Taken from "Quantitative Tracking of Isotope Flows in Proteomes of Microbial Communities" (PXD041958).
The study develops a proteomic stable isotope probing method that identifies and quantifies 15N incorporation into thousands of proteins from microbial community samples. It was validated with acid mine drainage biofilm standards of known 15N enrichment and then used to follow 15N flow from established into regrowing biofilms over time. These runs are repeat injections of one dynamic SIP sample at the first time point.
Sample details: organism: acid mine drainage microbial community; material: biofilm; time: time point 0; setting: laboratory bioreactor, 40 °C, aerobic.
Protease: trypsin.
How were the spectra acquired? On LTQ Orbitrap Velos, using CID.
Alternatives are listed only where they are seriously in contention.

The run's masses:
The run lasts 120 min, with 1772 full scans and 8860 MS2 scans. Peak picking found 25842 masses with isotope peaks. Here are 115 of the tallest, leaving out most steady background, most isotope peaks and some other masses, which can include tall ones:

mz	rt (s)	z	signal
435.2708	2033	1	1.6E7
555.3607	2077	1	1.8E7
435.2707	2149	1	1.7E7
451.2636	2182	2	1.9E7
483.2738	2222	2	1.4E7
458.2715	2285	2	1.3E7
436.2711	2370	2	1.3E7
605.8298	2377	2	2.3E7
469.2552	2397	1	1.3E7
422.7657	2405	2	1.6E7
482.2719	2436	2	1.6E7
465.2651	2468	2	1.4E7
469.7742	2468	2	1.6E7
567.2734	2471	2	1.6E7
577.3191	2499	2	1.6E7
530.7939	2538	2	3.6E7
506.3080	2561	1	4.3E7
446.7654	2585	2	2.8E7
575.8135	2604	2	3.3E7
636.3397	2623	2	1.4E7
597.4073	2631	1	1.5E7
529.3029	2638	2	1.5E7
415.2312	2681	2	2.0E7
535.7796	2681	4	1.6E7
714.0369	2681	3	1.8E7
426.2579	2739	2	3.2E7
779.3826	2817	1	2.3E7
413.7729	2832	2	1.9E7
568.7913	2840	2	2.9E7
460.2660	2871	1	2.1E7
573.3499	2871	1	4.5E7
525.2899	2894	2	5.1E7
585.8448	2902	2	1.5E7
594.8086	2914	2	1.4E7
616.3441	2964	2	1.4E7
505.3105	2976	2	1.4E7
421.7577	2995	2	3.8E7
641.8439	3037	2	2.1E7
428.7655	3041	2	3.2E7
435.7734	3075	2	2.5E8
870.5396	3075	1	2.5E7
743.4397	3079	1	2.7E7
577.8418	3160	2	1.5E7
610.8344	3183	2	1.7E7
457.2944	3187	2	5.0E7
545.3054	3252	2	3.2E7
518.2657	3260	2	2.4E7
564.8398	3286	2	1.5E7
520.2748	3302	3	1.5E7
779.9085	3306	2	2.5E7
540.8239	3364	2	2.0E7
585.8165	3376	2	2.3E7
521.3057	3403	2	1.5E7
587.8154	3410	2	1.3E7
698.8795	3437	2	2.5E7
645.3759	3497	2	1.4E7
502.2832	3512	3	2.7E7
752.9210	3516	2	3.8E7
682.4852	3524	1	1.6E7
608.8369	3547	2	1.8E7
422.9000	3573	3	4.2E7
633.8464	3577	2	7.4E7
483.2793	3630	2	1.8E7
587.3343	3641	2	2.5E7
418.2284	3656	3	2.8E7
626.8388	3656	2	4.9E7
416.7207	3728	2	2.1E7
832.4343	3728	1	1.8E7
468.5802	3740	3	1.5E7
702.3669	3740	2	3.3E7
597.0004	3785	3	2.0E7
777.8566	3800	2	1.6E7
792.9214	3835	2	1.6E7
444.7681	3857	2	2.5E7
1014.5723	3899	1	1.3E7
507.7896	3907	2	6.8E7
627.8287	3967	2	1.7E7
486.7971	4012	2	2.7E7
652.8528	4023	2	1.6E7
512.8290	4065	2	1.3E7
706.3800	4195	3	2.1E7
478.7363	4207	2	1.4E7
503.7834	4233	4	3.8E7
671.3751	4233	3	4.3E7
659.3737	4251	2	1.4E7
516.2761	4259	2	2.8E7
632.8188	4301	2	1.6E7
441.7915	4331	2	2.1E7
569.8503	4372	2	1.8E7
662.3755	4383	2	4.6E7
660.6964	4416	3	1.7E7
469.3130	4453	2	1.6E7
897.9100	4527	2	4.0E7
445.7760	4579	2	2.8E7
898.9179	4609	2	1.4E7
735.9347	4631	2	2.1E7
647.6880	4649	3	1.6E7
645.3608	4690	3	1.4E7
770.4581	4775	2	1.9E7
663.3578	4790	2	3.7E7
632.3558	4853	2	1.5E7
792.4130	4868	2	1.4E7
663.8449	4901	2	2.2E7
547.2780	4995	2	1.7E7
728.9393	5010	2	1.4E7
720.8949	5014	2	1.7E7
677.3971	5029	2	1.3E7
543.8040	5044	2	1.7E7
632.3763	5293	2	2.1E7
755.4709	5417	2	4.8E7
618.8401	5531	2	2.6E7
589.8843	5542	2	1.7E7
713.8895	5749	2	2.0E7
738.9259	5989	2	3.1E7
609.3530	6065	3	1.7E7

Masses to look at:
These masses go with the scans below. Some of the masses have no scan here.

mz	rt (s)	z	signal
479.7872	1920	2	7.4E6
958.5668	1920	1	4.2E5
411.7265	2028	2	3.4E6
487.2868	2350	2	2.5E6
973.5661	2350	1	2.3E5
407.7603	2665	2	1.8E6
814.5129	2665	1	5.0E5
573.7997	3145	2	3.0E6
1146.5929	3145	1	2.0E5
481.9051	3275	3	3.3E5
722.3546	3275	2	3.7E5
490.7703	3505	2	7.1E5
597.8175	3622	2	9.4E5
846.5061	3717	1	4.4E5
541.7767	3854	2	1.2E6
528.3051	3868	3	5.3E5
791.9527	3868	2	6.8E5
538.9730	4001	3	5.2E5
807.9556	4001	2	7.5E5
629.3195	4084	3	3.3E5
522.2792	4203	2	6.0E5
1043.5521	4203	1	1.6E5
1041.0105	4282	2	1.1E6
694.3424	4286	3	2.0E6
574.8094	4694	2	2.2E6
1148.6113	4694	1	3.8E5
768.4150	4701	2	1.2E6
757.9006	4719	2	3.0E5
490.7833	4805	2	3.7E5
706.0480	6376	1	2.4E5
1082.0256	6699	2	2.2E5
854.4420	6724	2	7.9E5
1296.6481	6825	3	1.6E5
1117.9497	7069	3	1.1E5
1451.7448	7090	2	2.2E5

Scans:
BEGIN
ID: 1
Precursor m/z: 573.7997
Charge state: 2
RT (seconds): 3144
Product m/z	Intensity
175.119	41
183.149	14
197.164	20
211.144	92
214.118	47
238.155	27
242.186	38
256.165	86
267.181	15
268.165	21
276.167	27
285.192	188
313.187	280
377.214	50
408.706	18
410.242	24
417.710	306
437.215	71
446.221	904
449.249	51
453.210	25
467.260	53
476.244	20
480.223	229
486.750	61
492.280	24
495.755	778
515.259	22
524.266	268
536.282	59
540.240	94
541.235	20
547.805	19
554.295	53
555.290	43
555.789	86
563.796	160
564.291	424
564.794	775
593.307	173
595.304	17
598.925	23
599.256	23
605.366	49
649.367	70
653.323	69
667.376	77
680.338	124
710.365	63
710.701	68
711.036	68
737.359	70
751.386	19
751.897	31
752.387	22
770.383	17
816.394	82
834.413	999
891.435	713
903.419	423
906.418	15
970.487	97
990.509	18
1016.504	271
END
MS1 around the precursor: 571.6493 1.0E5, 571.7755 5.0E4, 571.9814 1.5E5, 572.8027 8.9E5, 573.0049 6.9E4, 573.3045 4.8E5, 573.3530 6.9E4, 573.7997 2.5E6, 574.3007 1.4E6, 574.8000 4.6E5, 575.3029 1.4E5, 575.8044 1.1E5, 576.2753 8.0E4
Fragment ions:
mz,ion
175.119,y1
276.167,y2
377.214,y3
480.223,y4
593.307,y5
680.338,y6
737.359,y7
834.413,y8
417.710,y8^2+
891.435,y9
446.221,y9^2+
990.509,y10
495.755,y10^2+
524.266,y11^2+
256.165,b3
313.187,b4
410.242,b5
467.260,b6
554.295,b7
667.376,b8
770.383,b9
408.706,y8-H2O^2+
437.215,y9-H2O^2+
486.750,y10-H2O^2+
515.259,y11-H2O^2+
238.155,b3-H2O
449.249,b6-H2O
536.282,b7-H2O
649.367,b8-H2O
285.192,a4
564.794,parent-H2O^2+
214.118,int(GVG)
Proposed peptides:
1. VGVGPGSICTTR [very high]

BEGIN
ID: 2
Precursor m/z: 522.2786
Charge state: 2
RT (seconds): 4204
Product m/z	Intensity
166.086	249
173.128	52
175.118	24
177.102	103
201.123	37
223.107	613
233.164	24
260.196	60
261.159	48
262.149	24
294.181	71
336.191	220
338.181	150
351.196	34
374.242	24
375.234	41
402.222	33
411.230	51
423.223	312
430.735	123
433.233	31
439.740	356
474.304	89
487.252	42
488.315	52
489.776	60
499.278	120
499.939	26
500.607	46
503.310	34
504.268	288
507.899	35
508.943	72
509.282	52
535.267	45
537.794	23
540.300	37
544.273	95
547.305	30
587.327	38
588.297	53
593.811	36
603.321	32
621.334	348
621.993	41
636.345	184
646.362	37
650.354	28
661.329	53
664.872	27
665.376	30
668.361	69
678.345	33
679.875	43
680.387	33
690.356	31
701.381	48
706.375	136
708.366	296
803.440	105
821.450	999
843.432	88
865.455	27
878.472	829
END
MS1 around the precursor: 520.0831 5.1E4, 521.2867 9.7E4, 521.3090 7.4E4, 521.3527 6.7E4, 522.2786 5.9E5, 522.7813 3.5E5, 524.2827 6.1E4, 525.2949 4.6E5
Fragment ions:
mz,ion
166.086,y1
223.107,y2
336.191,y3
423.223,y4
706.375,y7
843.432,y8
201.123,b2
338.181,b3
621.334,b6
708.366,b7
821.450,b8
411.230,b8^2+
878.472,b9
439.740,b9^2+
603.321,b6-H2O
690.356,b7-H2O
803.440,b8-H2O
402.222,b8-H2O^2+
430.735,b9-H2O^2+
173.128,a2
Proposed peptides:
1. TVHPSVSLGF [very high]

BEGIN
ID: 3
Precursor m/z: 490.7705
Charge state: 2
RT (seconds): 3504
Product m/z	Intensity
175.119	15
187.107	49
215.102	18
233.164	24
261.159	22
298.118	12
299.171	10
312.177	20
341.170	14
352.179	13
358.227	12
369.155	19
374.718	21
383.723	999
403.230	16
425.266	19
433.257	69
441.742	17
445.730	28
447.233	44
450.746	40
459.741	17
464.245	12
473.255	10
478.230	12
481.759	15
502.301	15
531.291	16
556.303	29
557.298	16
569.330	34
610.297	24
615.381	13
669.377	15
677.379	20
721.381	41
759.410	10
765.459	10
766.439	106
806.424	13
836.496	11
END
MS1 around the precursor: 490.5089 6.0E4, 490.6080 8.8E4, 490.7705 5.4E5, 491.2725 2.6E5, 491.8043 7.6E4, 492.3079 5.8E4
Fragment ions:
mz,ion
175.119,y1
312.177,y2
425.266,y3
556.303,y4
766.439,y6
383.723,y6^2+
433.257,y7^2+
215.102,b2
806.424,b7
187.107,a2
Proposed peptides:
1. DVPLMLHR [very high]

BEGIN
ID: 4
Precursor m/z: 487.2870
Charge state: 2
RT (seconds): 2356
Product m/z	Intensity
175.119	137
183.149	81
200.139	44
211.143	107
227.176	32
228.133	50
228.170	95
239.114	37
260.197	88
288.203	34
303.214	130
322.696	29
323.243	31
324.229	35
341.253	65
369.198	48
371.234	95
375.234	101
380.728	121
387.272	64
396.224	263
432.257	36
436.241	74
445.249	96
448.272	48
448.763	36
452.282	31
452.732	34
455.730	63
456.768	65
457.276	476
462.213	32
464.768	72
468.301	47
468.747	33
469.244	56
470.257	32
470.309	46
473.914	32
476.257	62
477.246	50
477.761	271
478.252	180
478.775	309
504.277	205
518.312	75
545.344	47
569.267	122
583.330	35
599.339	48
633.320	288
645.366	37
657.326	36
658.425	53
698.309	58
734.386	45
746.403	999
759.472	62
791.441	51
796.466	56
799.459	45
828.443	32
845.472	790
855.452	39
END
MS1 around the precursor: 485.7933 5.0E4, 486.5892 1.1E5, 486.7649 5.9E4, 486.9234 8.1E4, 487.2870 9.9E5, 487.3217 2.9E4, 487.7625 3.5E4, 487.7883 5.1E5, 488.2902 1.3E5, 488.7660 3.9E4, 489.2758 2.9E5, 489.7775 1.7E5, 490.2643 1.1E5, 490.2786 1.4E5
Fragment ions:
mz,ion
175.119,y1
288.203,y2
375.234,y3
504.277,y4
633.320,y5
746.403,y6
845.472,y7
228.170,b2
341.253,b3
599.339,b5
799.459,b7
828.443,y7-NH3
211.143,b2-NH3
323.243,b3-H2O
324.229,b3-NH3
452.282,b4-H2O
478.775,parent-NH3^2+
Proposed peptides:
1. KVIEESIR [very high]

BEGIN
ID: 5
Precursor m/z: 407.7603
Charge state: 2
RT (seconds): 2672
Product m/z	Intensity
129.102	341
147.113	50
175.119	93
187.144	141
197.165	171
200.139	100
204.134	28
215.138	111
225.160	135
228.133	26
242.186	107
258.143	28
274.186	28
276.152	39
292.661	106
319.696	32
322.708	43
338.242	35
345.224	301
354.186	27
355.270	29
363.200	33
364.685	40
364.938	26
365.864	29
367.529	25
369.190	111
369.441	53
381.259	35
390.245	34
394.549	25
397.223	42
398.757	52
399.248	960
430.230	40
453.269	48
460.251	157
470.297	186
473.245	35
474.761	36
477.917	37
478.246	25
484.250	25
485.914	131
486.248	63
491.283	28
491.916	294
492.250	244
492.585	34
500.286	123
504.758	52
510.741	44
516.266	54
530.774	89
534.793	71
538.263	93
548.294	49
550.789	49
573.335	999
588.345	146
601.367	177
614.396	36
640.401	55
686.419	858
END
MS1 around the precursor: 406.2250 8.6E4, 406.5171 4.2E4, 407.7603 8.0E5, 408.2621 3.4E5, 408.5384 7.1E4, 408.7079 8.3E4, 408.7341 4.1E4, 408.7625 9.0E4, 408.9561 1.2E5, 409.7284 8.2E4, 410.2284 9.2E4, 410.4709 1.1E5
Fragment ions:
mz,ion
175.119,y1
274.186,y2
345.224,y3
460.251,y4
573.335,y5
686.419,y6
242.186,b2
355.270,b3
470.297,b4
640.401,b6
225.160,b2-NH3
338.242,b3-NH3
453.269,b4-NH3
398.757,parent-H2O^2+
399.248,parent-NH3^2+
Proposed peptides:
1. KILDAVR [high]
2. KLLDGIR [very low]

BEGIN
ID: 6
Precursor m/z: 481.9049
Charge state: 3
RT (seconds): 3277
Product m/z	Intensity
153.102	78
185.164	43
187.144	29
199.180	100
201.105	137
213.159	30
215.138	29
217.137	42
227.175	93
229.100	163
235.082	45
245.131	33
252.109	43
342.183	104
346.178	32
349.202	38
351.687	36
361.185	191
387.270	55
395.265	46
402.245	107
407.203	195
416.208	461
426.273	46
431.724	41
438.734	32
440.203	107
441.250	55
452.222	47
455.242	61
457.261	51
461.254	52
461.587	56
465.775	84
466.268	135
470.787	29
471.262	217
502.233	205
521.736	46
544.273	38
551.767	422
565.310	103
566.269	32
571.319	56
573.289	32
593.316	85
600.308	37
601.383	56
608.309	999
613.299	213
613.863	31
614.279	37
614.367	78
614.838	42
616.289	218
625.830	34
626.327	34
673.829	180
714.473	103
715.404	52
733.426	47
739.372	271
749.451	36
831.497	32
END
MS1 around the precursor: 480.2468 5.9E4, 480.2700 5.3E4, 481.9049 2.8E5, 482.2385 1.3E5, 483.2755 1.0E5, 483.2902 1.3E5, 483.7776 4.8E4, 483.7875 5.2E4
Fragment ions:
mz,ion
402.245,y4
565.310,y5
351.687,y6^2+
416.208,y7^2+
502.233,y9^2+
551.767,y10^2+
608.309,y11^2+
673.829,y12^2+
229.100,b2
342.183,b3
441.250,b4
613.299,b6
440.203,b8^2+
521.736,b9^2+
407.203,y7-H2O^2+
201.105,a2
185.164,int(IV-CO)
213.159,int(IV)
217.137,int(MI-CO)
245.131,int(MI)
Proposed peptides:
1. PMIVGDEHYGVAR [very high]

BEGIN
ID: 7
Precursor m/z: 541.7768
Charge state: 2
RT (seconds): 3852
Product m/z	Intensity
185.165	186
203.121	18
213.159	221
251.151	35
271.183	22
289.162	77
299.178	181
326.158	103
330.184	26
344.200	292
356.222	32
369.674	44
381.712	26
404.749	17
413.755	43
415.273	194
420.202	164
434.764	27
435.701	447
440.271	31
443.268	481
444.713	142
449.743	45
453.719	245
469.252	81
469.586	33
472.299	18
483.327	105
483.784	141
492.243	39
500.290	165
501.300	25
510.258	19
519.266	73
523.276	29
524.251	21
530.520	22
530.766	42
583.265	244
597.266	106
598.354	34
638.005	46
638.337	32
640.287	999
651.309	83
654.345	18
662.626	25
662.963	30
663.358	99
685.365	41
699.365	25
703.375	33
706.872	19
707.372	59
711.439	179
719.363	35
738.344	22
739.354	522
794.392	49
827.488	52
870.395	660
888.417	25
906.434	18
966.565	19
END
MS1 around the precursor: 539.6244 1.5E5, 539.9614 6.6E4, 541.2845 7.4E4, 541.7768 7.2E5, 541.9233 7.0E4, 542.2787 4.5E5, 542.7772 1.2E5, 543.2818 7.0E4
Fragment ions:
mz,ion
289.162,y2
420.202,y3
583.265,y4
640.287,y5
739.354,y6
870.395,y7
435.701,y7^2+
492.243,y8^2+
213.159,b2
344.200,b3
443.268,b4
500.290,b5
663.358,b6
794.392,b7
185.165,a2
415.273,a4
Proposed peptides:
1. VLMVGYMNR [very high]

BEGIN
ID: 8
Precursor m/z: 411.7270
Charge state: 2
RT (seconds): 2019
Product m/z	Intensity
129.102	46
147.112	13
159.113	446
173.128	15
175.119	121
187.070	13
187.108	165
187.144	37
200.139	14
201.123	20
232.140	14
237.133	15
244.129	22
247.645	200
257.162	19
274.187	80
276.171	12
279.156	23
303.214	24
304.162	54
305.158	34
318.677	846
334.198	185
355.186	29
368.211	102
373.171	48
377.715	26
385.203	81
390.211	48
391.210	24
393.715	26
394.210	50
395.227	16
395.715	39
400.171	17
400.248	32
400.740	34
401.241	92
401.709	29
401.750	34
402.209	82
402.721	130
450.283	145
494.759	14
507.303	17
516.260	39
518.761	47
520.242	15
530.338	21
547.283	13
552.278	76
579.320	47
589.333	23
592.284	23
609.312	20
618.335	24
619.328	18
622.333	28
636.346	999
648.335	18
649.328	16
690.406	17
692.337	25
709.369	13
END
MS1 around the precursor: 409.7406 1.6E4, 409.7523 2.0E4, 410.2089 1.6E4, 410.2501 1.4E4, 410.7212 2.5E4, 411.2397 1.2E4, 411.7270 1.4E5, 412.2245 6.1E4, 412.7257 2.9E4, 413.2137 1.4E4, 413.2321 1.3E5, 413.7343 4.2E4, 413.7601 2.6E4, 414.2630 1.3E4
Fragment ions:
mz,ion
175.119,y1
303.214,y2
450.283,y3
579.320,y4
636.346,y5
318.677,y5^2+
368.211,y6^2+
187.108,b2
244.129,b3
373.171,b4
520.242,b5
648.335,b6
618.335,y5-H2O
159.113,a2
402.721,parent-H2O^2+
187.070,int(GE)
276.171,int(FK)
Proposed peptides:
1. SVGEFKR [very high]

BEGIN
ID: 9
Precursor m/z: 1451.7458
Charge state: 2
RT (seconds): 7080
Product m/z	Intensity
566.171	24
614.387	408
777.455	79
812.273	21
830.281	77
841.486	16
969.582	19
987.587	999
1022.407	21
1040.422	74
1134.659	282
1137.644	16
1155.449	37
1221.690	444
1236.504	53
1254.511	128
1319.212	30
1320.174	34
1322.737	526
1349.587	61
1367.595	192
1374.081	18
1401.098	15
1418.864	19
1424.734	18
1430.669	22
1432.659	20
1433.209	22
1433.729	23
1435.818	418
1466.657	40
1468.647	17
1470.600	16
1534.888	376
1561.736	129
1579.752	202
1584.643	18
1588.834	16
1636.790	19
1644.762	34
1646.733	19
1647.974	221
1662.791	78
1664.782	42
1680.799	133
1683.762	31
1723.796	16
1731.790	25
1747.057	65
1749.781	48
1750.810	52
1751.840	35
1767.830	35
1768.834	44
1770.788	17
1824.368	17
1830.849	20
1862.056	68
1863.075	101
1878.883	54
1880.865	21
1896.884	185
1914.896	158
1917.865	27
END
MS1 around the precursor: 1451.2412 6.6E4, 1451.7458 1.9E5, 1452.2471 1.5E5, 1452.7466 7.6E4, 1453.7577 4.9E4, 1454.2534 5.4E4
Fragment ions:
mz,ion
614.387,y6
777.455,y7
987.587,y9
1134.659,y10
1221.690,y11
1322.737,y12
1435.818,y13
1534.888,y14
1647.974,y15
1747.057,y16
1862.056,y17
830.281,b7
1040.422,b9
1155.449,b10
1254.511,b11
1367.595,b12
1466.657,b13
1579.752,b14
1680.799,b15
1767.830,b16
1914.896,b17
969.582,y9-H2O
812.273,b7-H2O
1022.407,b9-H2O
1236.504,b11-H2O
1349.587,b12-H2O
1561.736,b14-H2O
1662.791,b15-H2O
1896.884,b17-H2O
1768.834,b16 13C
Proposed peptides:
1. TYYDDGDPIDVIVLTSFPLYPGTIVK at M+1 [very high]

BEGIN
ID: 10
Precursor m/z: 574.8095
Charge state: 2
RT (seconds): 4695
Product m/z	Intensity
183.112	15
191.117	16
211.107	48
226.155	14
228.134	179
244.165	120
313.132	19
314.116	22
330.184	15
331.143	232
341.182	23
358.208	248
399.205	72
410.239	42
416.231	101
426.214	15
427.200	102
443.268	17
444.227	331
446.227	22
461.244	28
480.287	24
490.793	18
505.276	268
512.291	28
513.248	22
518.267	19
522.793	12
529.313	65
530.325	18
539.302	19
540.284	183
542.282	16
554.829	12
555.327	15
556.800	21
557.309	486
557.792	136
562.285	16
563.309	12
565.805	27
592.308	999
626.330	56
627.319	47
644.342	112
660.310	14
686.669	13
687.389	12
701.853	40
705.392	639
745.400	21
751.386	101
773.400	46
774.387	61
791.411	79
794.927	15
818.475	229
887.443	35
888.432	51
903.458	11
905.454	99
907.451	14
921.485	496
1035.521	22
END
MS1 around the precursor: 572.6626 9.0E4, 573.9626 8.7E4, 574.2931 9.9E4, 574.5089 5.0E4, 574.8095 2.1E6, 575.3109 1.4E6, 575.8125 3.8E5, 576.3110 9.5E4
Fragment ions:
mz,ion
244.165,y2
358.208,y3
505.276,y4
592.308,y5
705.392,y6
818.475,y7
921.485,y8
461.244,y8^2+
1035.521,y9
518.267,y9^2+
228.134,b2
331.143,b3
444.227,b4
557.309,b5
644.342,b6
791.411,b7
905.454,b8
226.155,y2-H2O
341.182,y3-NH3
211.107,b2-NH3
313.132,b3-H2O
314.116,b3-NH3
426.214,b4-H2O
427.200,b4-NH3
539.302,b5-H2O
540.284,b5-NH3
626.330,b6-H2O
627.319,b6-NH3
773.400,b7-H2O
774.387,b7-NH3
887.443,b8-H2O
888.432,b8-NH3
416.231,a4
529.313,a5
565.805,parent-H2O^2+
330.184,int(CLL)
Proposed peptides:
1. LNCLLSFNPK [very high]

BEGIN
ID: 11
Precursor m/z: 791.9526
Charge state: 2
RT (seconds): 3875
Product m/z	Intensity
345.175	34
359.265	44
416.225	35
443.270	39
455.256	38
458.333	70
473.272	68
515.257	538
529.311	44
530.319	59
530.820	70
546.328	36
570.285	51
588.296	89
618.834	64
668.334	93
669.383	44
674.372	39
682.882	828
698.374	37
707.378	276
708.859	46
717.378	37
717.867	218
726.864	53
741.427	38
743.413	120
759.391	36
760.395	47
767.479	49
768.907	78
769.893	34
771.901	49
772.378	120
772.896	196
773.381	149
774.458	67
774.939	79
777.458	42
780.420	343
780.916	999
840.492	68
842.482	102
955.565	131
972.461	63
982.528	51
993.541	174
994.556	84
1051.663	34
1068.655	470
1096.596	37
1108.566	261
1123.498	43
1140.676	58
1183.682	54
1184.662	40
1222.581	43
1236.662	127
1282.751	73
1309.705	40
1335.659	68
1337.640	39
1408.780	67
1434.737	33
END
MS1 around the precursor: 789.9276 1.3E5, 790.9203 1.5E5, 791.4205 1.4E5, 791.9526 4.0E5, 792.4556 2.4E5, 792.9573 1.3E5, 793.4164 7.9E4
Fragment ions:
mz,ion
743.413,y7
842.482,y8
955.565,y9
1068.655,y10
1183.682,y11
1282.751,y12
515.257,b5
741.427,b7
840.492,b8
1309.705,b13
1408.780,b14
Proposed peptides:
1. SGRVDILVNNAGIVR [very high]

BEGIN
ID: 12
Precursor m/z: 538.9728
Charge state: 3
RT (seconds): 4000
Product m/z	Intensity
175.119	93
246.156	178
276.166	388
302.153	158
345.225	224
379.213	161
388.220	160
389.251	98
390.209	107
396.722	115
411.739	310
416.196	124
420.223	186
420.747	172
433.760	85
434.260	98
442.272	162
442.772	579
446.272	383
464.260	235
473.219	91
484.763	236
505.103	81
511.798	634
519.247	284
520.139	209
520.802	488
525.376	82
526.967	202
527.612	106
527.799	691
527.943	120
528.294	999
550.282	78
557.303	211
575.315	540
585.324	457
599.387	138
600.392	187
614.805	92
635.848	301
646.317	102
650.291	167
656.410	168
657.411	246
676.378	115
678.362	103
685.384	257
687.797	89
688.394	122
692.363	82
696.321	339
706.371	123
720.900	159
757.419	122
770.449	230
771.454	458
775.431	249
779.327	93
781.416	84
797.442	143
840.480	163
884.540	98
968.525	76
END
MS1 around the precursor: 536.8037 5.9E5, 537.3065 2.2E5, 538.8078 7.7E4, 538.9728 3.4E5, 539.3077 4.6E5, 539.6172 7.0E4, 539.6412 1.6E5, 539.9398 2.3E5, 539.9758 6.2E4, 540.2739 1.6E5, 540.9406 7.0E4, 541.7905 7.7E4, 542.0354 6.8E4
Fragment ions:
mz,ion
175.119,y1
246.156,y2
345.225,y3
446.272,y4
575.315,y5
688.394,y6
775.431,y7
388.220,y7^2+
840.480,b8
420.747,b8^2+
464.260,b9^2+
520.802,b10^2+
585.324,b11^2+
635.848,b12^2+
685.384,b13^2+
720.900,b14^2+
557.303,y5-H2O
757.419,y7-H2O
379.213,y7-H2O^2+
678.362,y13-H2O^2+
411.739,b8-H2O^2+
511.798,b10-H2O^2+
676.378,b13-H2O^2+
Proposed peptides:
1. KIPLDSSVSLETVAR [very high]

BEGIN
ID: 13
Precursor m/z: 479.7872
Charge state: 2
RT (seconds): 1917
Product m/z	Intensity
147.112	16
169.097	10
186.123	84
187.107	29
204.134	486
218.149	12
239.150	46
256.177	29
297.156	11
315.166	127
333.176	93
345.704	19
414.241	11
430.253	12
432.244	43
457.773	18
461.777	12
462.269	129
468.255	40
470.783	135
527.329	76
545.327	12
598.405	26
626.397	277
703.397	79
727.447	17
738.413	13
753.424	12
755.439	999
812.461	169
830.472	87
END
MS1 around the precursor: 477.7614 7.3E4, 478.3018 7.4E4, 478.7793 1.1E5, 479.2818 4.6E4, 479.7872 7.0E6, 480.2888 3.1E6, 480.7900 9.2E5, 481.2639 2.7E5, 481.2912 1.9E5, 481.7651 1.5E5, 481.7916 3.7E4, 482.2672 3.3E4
Fragment ions:
mz,ion
147.112,y1
204.134,y2
333.176,y3
432.244,y4
545.327,y5
703.397,y7
430.253,y8^2+
256.177,b2
414.241,b4
527.329,b5
626.397,b6
755.439,b7
812.461,b8
186.123,y2-H2O
187.107,y2-NH3
315.166,y3-H2O
239.150,b2-NH3
738.413,b7-NH3
598.405,a6
727.447,a7
470.783,parent-H2O^2+
Proposed peptides:
1. VRGTIVEGK [very high]

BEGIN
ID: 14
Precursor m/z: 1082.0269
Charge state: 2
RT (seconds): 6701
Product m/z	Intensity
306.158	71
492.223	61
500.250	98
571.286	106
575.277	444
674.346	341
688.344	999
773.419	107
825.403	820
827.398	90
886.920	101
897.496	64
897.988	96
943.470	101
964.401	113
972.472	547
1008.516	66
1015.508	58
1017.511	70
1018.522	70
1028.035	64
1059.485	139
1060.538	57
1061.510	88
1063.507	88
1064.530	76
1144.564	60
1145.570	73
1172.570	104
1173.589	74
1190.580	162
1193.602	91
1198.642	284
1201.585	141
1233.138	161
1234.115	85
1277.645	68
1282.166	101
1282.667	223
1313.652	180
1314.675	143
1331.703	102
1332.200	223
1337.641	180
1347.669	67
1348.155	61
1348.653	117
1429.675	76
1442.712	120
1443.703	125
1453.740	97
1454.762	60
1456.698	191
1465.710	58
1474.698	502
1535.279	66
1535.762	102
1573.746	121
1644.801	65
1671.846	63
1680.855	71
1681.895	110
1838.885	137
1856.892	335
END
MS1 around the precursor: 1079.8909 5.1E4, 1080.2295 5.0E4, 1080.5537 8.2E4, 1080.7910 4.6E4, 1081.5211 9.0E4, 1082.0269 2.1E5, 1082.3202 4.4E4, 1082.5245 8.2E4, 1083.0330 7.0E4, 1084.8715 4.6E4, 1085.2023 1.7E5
Fragment ions:
mz,ion
306.158,y2
492.223,y4
688.344,y6
825.403,y7
972.472,y8
1198.642,y10
1313.652,y11
1442.712,y12
1573.746,y13
1644.801,y14
886.920,y16^2+
943.470,y17^2+
964.401,b9
1190.580,b11
1337.641,b12
1474.698,b13
1856.892,b17
500.250,b5-H2O
571.286,b6-H2O
1059.485,b10-H2O
1172.570,b11-H2O
1456.698,b13-H2O
1838.885,b17-H2O
Proposed peptides:
1. EFLGAAMEDLLFHPVADMR at M+1 [very high]

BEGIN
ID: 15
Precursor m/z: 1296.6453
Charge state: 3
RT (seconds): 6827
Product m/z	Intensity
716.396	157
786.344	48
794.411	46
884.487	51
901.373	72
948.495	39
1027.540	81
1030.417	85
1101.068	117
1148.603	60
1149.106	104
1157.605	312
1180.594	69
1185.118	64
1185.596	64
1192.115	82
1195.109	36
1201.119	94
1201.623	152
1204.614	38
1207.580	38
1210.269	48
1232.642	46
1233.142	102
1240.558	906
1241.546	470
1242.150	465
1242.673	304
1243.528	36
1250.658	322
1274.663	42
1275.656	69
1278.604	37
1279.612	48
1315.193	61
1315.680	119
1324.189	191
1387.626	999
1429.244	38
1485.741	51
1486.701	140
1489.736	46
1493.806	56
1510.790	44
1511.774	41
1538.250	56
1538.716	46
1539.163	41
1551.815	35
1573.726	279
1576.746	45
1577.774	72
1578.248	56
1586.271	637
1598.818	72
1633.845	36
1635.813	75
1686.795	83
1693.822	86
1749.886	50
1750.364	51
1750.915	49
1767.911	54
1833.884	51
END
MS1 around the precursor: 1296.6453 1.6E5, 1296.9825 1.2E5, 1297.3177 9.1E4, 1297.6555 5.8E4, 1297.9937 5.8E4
Fragment ions:
mz,ion
786.344,y6
901.373,y7
1030.417,y8
1240.558,y10
1387.626,y11
1486.701,y12
1573.726,y13
1686.795,y14
1833.884,y15
1586.271,y28^2+
1635.813,y29^2+
1749.886,y31^2+
716.396,b6
1510.790,b13
1767.911,b16
948.495,b17^2+
1027.540,b19^2+
1101.068,b20^2+
1157.605,b21^2+
1201.119,b22^2+
1250.658,b23^2+
1324.189,b24^2+
1429.244,b26^2+
1493.806,b27^2+
1577.774,y28-NH3^2+
1750.915,b16-NH3
1148.603,b21-H2O^2+
1149.106,b21-NH3^2+
1192.115,b22-H2O^2+
1242.150,b23-NH3^2+
1315.193,b24-H2O^2+
1315.680,b24-NH3^2+
1201.623,b22^2+ 13C
Proposed peptides:
1. FLQLDVPPSLREDSGLQSAFLSVFPIEDYNGNYR at M+1 [high]

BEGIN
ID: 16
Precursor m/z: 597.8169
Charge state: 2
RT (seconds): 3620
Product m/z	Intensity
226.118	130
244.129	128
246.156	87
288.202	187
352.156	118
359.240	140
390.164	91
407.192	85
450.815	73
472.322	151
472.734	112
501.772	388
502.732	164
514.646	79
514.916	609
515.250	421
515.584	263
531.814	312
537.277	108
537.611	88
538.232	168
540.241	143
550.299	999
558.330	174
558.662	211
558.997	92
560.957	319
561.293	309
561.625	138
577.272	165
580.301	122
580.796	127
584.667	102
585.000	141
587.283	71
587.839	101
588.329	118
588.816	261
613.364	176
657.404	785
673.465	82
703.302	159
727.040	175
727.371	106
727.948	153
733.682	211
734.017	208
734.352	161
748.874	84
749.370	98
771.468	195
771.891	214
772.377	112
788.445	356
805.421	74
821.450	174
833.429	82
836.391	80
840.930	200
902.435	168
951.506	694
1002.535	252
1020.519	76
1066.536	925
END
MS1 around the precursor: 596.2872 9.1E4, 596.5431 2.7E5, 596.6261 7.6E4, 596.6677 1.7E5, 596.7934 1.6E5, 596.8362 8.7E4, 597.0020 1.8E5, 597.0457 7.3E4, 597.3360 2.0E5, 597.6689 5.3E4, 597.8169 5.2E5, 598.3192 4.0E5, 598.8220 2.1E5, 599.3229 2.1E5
Fragment ions:
mz,ion
246.156,y2
359.240,y3
472.322,y4
657.404,y6
788.445,y7
951.506,y8
1066.536,y9
244.129,b2
407.192,b3
538.232,b4
836.391,b7
1020.519,b9
226.118,b2-H2O
390.164,b3-NH3
588.816,parent-H2O^2+
Proposed peptides:
1. KN[Deamidated]YMGQILAR [very high]

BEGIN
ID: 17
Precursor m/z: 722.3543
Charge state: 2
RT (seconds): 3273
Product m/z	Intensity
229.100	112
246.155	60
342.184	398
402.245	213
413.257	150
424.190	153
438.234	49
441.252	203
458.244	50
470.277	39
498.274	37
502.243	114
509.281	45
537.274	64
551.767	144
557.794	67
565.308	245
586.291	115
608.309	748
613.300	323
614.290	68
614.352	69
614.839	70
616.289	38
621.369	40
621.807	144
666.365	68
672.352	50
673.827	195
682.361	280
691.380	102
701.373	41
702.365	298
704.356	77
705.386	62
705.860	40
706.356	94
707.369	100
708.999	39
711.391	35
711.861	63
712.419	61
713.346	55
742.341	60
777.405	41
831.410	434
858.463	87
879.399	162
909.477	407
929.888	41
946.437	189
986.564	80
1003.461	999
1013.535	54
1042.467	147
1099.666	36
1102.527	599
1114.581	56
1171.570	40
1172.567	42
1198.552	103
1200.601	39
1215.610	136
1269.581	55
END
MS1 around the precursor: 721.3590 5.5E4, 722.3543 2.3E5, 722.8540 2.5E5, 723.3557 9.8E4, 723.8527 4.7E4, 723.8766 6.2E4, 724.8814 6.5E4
Same neutral mass as scan 6, at another charge and at about the same time. The peaks in common include scan 6's b3, b4, b6, y4, y5, y10^2+, y11^2+ and y12^2+.
Fragment ions:
mz,ion
246.155,y2
402.245,y4
565.308,y5
702.365,y6
831.410,y7
946.437,y8
1003.461,y9
1102.527,y10
551.767,y10^2+
1215.610,y11
608.309,y11^2+
673.827,y12^2+
229.100,b2
342.184,b3
441.252,b4
498.274,b5
613.300,b6
742.341,b7
879.399,b8
1042.467,b9
1198.552,b11
1269.581,b12
413.257,a4
470.277,a5
713.346,parent-H2O^2+
Proposed peptides:
1. PMIVGDEHYGVAR [very high]

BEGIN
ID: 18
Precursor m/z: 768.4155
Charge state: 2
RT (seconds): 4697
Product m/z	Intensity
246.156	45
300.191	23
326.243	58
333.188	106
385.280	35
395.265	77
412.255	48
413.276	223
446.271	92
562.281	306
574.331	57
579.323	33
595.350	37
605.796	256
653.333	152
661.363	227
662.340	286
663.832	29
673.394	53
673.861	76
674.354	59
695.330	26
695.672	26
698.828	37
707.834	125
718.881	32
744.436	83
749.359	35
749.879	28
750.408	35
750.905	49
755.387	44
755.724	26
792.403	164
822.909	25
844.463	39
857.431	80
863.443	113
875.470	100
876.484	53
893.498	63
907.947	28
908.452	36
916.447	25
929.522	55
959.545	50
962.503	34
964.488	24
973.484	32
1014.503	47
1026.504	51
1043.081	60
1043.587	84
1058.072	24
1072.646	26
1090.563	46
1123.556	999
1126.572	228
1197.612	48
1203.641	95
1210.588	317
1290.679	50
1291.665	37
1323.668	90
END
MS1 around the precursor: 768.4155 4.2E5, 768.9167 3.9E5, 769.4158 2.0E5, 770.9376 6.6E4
Fragment ions:
mz,ion
246.156,y2
333.188,y3
446.271,y4
574.331,y5
661.363,y6
792.403,y7
863.443,y8
1026.504,y9
1123.556,y10
562.281,y10^2+
1210.588,y11
605.796,y11^2+
1323.668,y12
662.340,y12^2+
718.881,y13^2+
326.243,b3
413.276,b4
673.394,b6
744.436,b7
875.470,b8
962.503,b9
1090.563,b10
1203.641,b11
1290.679,b12
653.333,y12-H2O^2+
395.265,b4-H2O
385.280,a4
Proposed peptides:
1. VLLSPYAMSQLSAR [very high]

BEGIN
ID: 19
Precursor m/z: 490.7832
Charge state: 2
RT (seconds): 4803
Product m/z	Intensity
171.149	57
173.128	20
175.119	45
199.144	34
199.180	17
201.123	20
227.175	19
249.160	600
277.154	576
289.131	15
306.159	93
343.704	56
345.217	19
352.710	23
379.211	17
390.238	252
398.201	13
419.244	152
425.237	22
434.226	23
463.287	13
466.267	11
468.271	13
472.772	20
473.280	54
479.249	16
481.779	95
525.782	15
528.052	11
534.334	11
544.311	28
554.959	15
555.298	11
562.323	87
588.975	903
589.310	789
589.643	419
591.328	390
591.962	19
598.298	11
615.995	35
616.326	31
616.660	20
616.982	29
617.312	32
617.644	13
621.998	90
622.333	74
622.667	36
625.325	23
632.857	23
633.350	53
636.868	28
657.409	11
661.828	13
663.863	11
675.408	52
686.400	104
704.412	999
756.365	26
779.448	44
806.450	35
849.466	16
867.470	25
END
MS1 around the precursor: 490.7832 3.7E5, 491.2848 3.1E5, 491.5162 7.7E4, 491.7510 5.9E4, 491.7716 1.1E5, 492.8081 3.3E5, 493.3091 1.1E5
Fragment ions:
mz,ion
175.119,y1
306.159,y2
419.244,y3
591.328,y5
704.412,y6
352.710,y6^2+
867.470,y7
277.154,b2
390.238,b3
562.323,b5
675.408,b6
806.450,b7
289.131,y2-NH3
686.400,y6-H2O
343.704,y6-H2O^2+
849.466,y7-H2O
425.237,y7-H2O^2+
473.280,b4-H2O
544.311,b5-H2O
249.160,a2
481.779,parent-H2O^2+
Proposed peptides:
1. LYLTALMR [very high]

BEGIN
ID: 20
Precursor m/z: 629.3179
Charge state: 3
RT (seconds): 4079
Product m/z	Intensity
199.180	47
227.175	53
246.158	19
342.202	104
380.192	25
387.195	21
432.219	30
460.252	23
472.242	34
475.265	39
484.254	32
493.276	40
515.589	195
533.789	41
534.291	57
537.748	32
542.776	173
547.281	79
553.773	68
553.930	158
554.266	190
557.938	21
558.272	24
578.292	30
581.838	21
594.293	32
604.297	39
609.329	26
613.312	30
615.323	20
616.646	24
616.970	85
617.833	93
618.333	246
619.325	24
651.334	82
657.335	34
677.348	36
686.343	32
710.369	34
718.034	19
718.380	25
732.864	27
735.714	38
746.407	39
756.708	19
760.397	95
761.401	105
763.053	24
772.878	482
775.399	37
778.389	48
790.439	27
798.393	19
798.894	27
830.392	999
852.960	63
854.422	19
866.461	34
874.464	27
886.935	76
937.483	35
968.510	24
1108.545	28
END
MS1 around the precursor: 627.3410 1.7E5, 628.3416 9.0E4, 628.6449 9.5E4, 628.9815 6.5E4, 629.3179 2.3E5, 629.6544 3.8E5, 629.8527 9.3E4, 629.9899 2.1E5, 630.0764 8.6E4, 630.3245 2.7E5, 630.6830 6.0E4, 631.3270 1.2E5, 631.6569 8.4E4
Fragment ions:
mz,ion
246.158,y2
537.748,y9^2+
594.293,y10^2+
772.878,y13^2+
515.589,y13^3+
830.392,y14^2+
553.930,y14^3+
886.935,y15^2+
227.175,b2
342.202,b3
798.393,y14-CH4SO^2+
199.180,a2
554.266,y14^3+ 13C
798.894,y14-CH4SO^2+ 13C
Proposed peptides:
1. ILDPM[Oxidation]IIGEEHYNVAR [high]

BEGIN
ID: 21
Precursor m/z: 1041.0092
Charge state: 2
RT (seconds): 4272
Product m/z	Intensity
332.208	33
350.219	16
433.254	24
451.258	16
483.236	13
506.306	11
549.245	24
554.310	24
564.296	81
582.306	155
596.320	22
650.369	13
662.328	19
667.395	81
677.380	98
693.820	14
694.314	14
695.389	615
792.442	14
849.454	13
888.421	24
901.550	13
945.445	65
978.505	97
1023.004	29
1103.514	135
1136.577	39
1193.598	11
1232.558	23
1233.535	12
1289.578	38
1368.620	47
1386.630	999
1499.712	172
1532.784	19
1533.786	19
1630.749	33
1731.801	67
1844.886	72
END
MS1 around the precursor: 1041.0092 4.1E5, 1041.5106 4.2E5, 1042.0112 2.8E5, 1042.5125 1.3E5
Fragment ions:
mz,ion
549.245,y5
662.328,y6
888.421,y8
945.445,y9
1103.514,y11
1232.558,y12
1289.578,y13
1386.630,y14
693.820,y14^2+
1499.712,y15
1630.749,y16
1731.801,y17
1844.886,y18
350.219,b3
582.306,b5
695.389,b6
792.442,b7
978.505,b9
1136.577,b11
1193.598,b12
1532.784,b15
1368.620,y14-H2O
332.208,b3-H2O
433.254,b4-H2O
564.296,b5-H2O
677.380,b6-H2O
554.310,a5
667.395,a6
1533.786,b15 13C
Proposed peptides:
1. HVITMLPGEGTGPEICEAAR [very high]

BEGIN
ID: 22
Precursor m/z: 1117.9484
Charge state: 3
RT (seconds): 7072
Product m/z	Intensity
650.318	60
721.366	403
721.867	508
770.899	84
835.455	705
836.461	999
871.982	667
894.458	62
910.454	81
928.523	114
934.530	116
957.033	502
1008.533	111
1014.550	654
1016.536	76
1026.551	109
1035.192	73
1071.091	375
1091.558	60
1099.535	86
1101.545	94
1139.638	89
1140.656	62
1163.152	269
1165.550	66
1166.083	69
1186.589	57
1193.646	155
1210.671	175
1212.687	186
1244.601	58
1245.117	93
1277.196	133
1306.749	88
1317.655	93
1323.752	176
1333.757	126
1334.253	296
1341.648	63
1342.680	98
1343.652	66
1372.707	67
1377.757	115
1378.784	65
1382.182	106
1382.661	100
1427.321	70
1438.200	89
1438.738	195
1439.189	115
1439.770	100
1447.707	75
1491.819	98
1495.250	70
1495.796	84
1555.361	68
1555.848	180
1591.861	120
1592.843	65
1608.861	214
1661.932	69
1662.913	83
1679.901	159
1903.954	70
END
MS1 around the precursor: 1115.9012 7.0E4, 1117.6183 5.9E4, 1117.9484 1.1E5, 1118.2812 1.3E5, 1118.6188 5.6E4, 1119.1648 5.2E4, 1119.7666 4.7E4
Fragment ions: no assignments
Proposed peptides: no confident match

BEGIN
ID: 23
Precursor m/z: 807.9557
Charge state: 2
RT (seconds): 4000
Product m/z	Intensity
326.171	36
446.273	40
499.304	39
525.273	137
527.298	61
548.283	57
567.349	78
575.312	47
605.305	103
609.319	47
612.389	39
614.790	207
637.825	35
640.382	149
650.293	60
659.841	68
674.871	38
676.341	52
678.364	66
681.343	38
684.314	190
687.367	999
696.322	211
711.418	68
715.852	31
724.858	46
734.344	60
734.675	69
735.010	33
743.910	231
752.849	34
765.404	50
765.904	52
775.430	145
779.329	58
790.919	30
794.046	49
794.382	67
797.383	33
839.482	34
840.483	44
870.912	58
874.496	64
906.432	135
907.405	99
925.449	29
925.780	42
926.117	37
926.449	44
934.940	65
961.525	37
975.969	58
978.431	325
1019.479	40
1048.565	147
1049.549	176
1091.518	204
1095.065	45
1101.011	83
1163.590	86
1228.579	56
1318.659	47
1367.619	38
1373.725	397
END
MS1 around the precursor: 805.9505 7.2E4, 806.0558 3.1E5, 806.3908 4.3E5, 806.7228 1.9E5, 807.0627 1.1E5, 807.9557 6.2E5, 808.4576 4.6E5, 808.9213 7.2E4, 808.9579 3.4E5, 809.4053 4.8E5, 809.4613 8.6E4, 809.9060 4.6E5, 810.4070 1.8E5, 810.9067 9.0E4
The same neutral mass as scan 12, in a different charge state and at about the same time. Recurring here: scan 12's b8, y4, y5 and y7.
Fragment ions:
mz,ion
446.273,y4
575.312,y5
775.430,y7
874.496,y8
961.525,y9
1048.565,y10
1163.590,y11
1373.725,y13
687.367,y13^2+
743.910,y14^2+
567.349,b5
840.483,b8
678.364,y13-H2O^2+
326.171,int(PLD)
Proposed peptides:
1. KIPLDSSVSLETVAR [very high]

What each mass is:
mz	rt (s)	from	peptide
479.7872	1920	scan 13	VRGTIVEGK
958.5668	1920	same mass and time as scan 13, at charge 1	VRGTIVEGK
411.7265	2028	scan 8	SVGEFKR
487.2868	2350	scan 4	KVIEESIR
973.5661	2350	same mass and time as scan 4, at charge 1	KVIEESIR
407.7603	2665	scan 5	KILDAVR
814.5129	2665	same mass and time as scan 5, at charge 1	KILDAVR
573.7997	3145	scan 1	VGVGPGSICTTR
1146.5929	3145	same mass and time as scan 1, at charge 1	VGVGPGSICTTR
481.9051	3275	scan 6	PMIVGDEHYGVAR
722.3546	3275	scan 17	PMIVGDEHYGVAR
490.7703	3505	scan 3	DVPLMLHR
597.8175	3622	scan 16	KN[Deamidated]YMGQILAR
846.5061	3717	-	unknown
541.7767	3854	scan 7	VLMVGYMNR
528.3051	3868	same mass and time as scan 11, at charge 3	SGRVDILVNNAGIVR
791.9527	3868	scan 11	SGRVDILVNNAGIVR
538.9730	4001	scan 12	KIPLDSSVSLETVAR
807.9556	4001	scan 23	KIPLDSSVSLETVAR
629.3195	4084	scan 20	ILDPM[Oxidation]IIGEEHYNVAR
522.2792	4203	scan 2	TVHPSVSLGF
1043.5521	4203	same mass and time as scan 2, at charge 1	TVHPSVSLGF
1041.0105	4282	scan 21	HVITMLPGEGTGPEICEAAR
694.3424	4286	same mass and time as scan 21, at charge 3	HVITMLPGEGTGPEICEAAR
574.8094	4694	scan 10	LNCLLSFNPK
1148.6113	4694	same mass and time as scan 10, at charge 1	LNCLLSFNPK
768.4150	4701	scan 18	VLLSPYAMSQLSAR
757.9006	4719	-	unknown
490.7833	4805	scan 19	LYLTALMR
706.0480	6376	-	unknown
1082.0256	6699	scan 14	EFLGAAMEDLLFHPVADMR at M+1
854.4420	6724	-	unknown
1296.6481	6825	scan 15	FLQLDVPPSLREDSGLQSAFLSVFPIEDYNGNYR at M+1
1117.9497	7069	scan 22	unknown
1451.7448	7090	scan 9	TYYDDGDPIDVIVLTSFPLYPGTIVK at M+1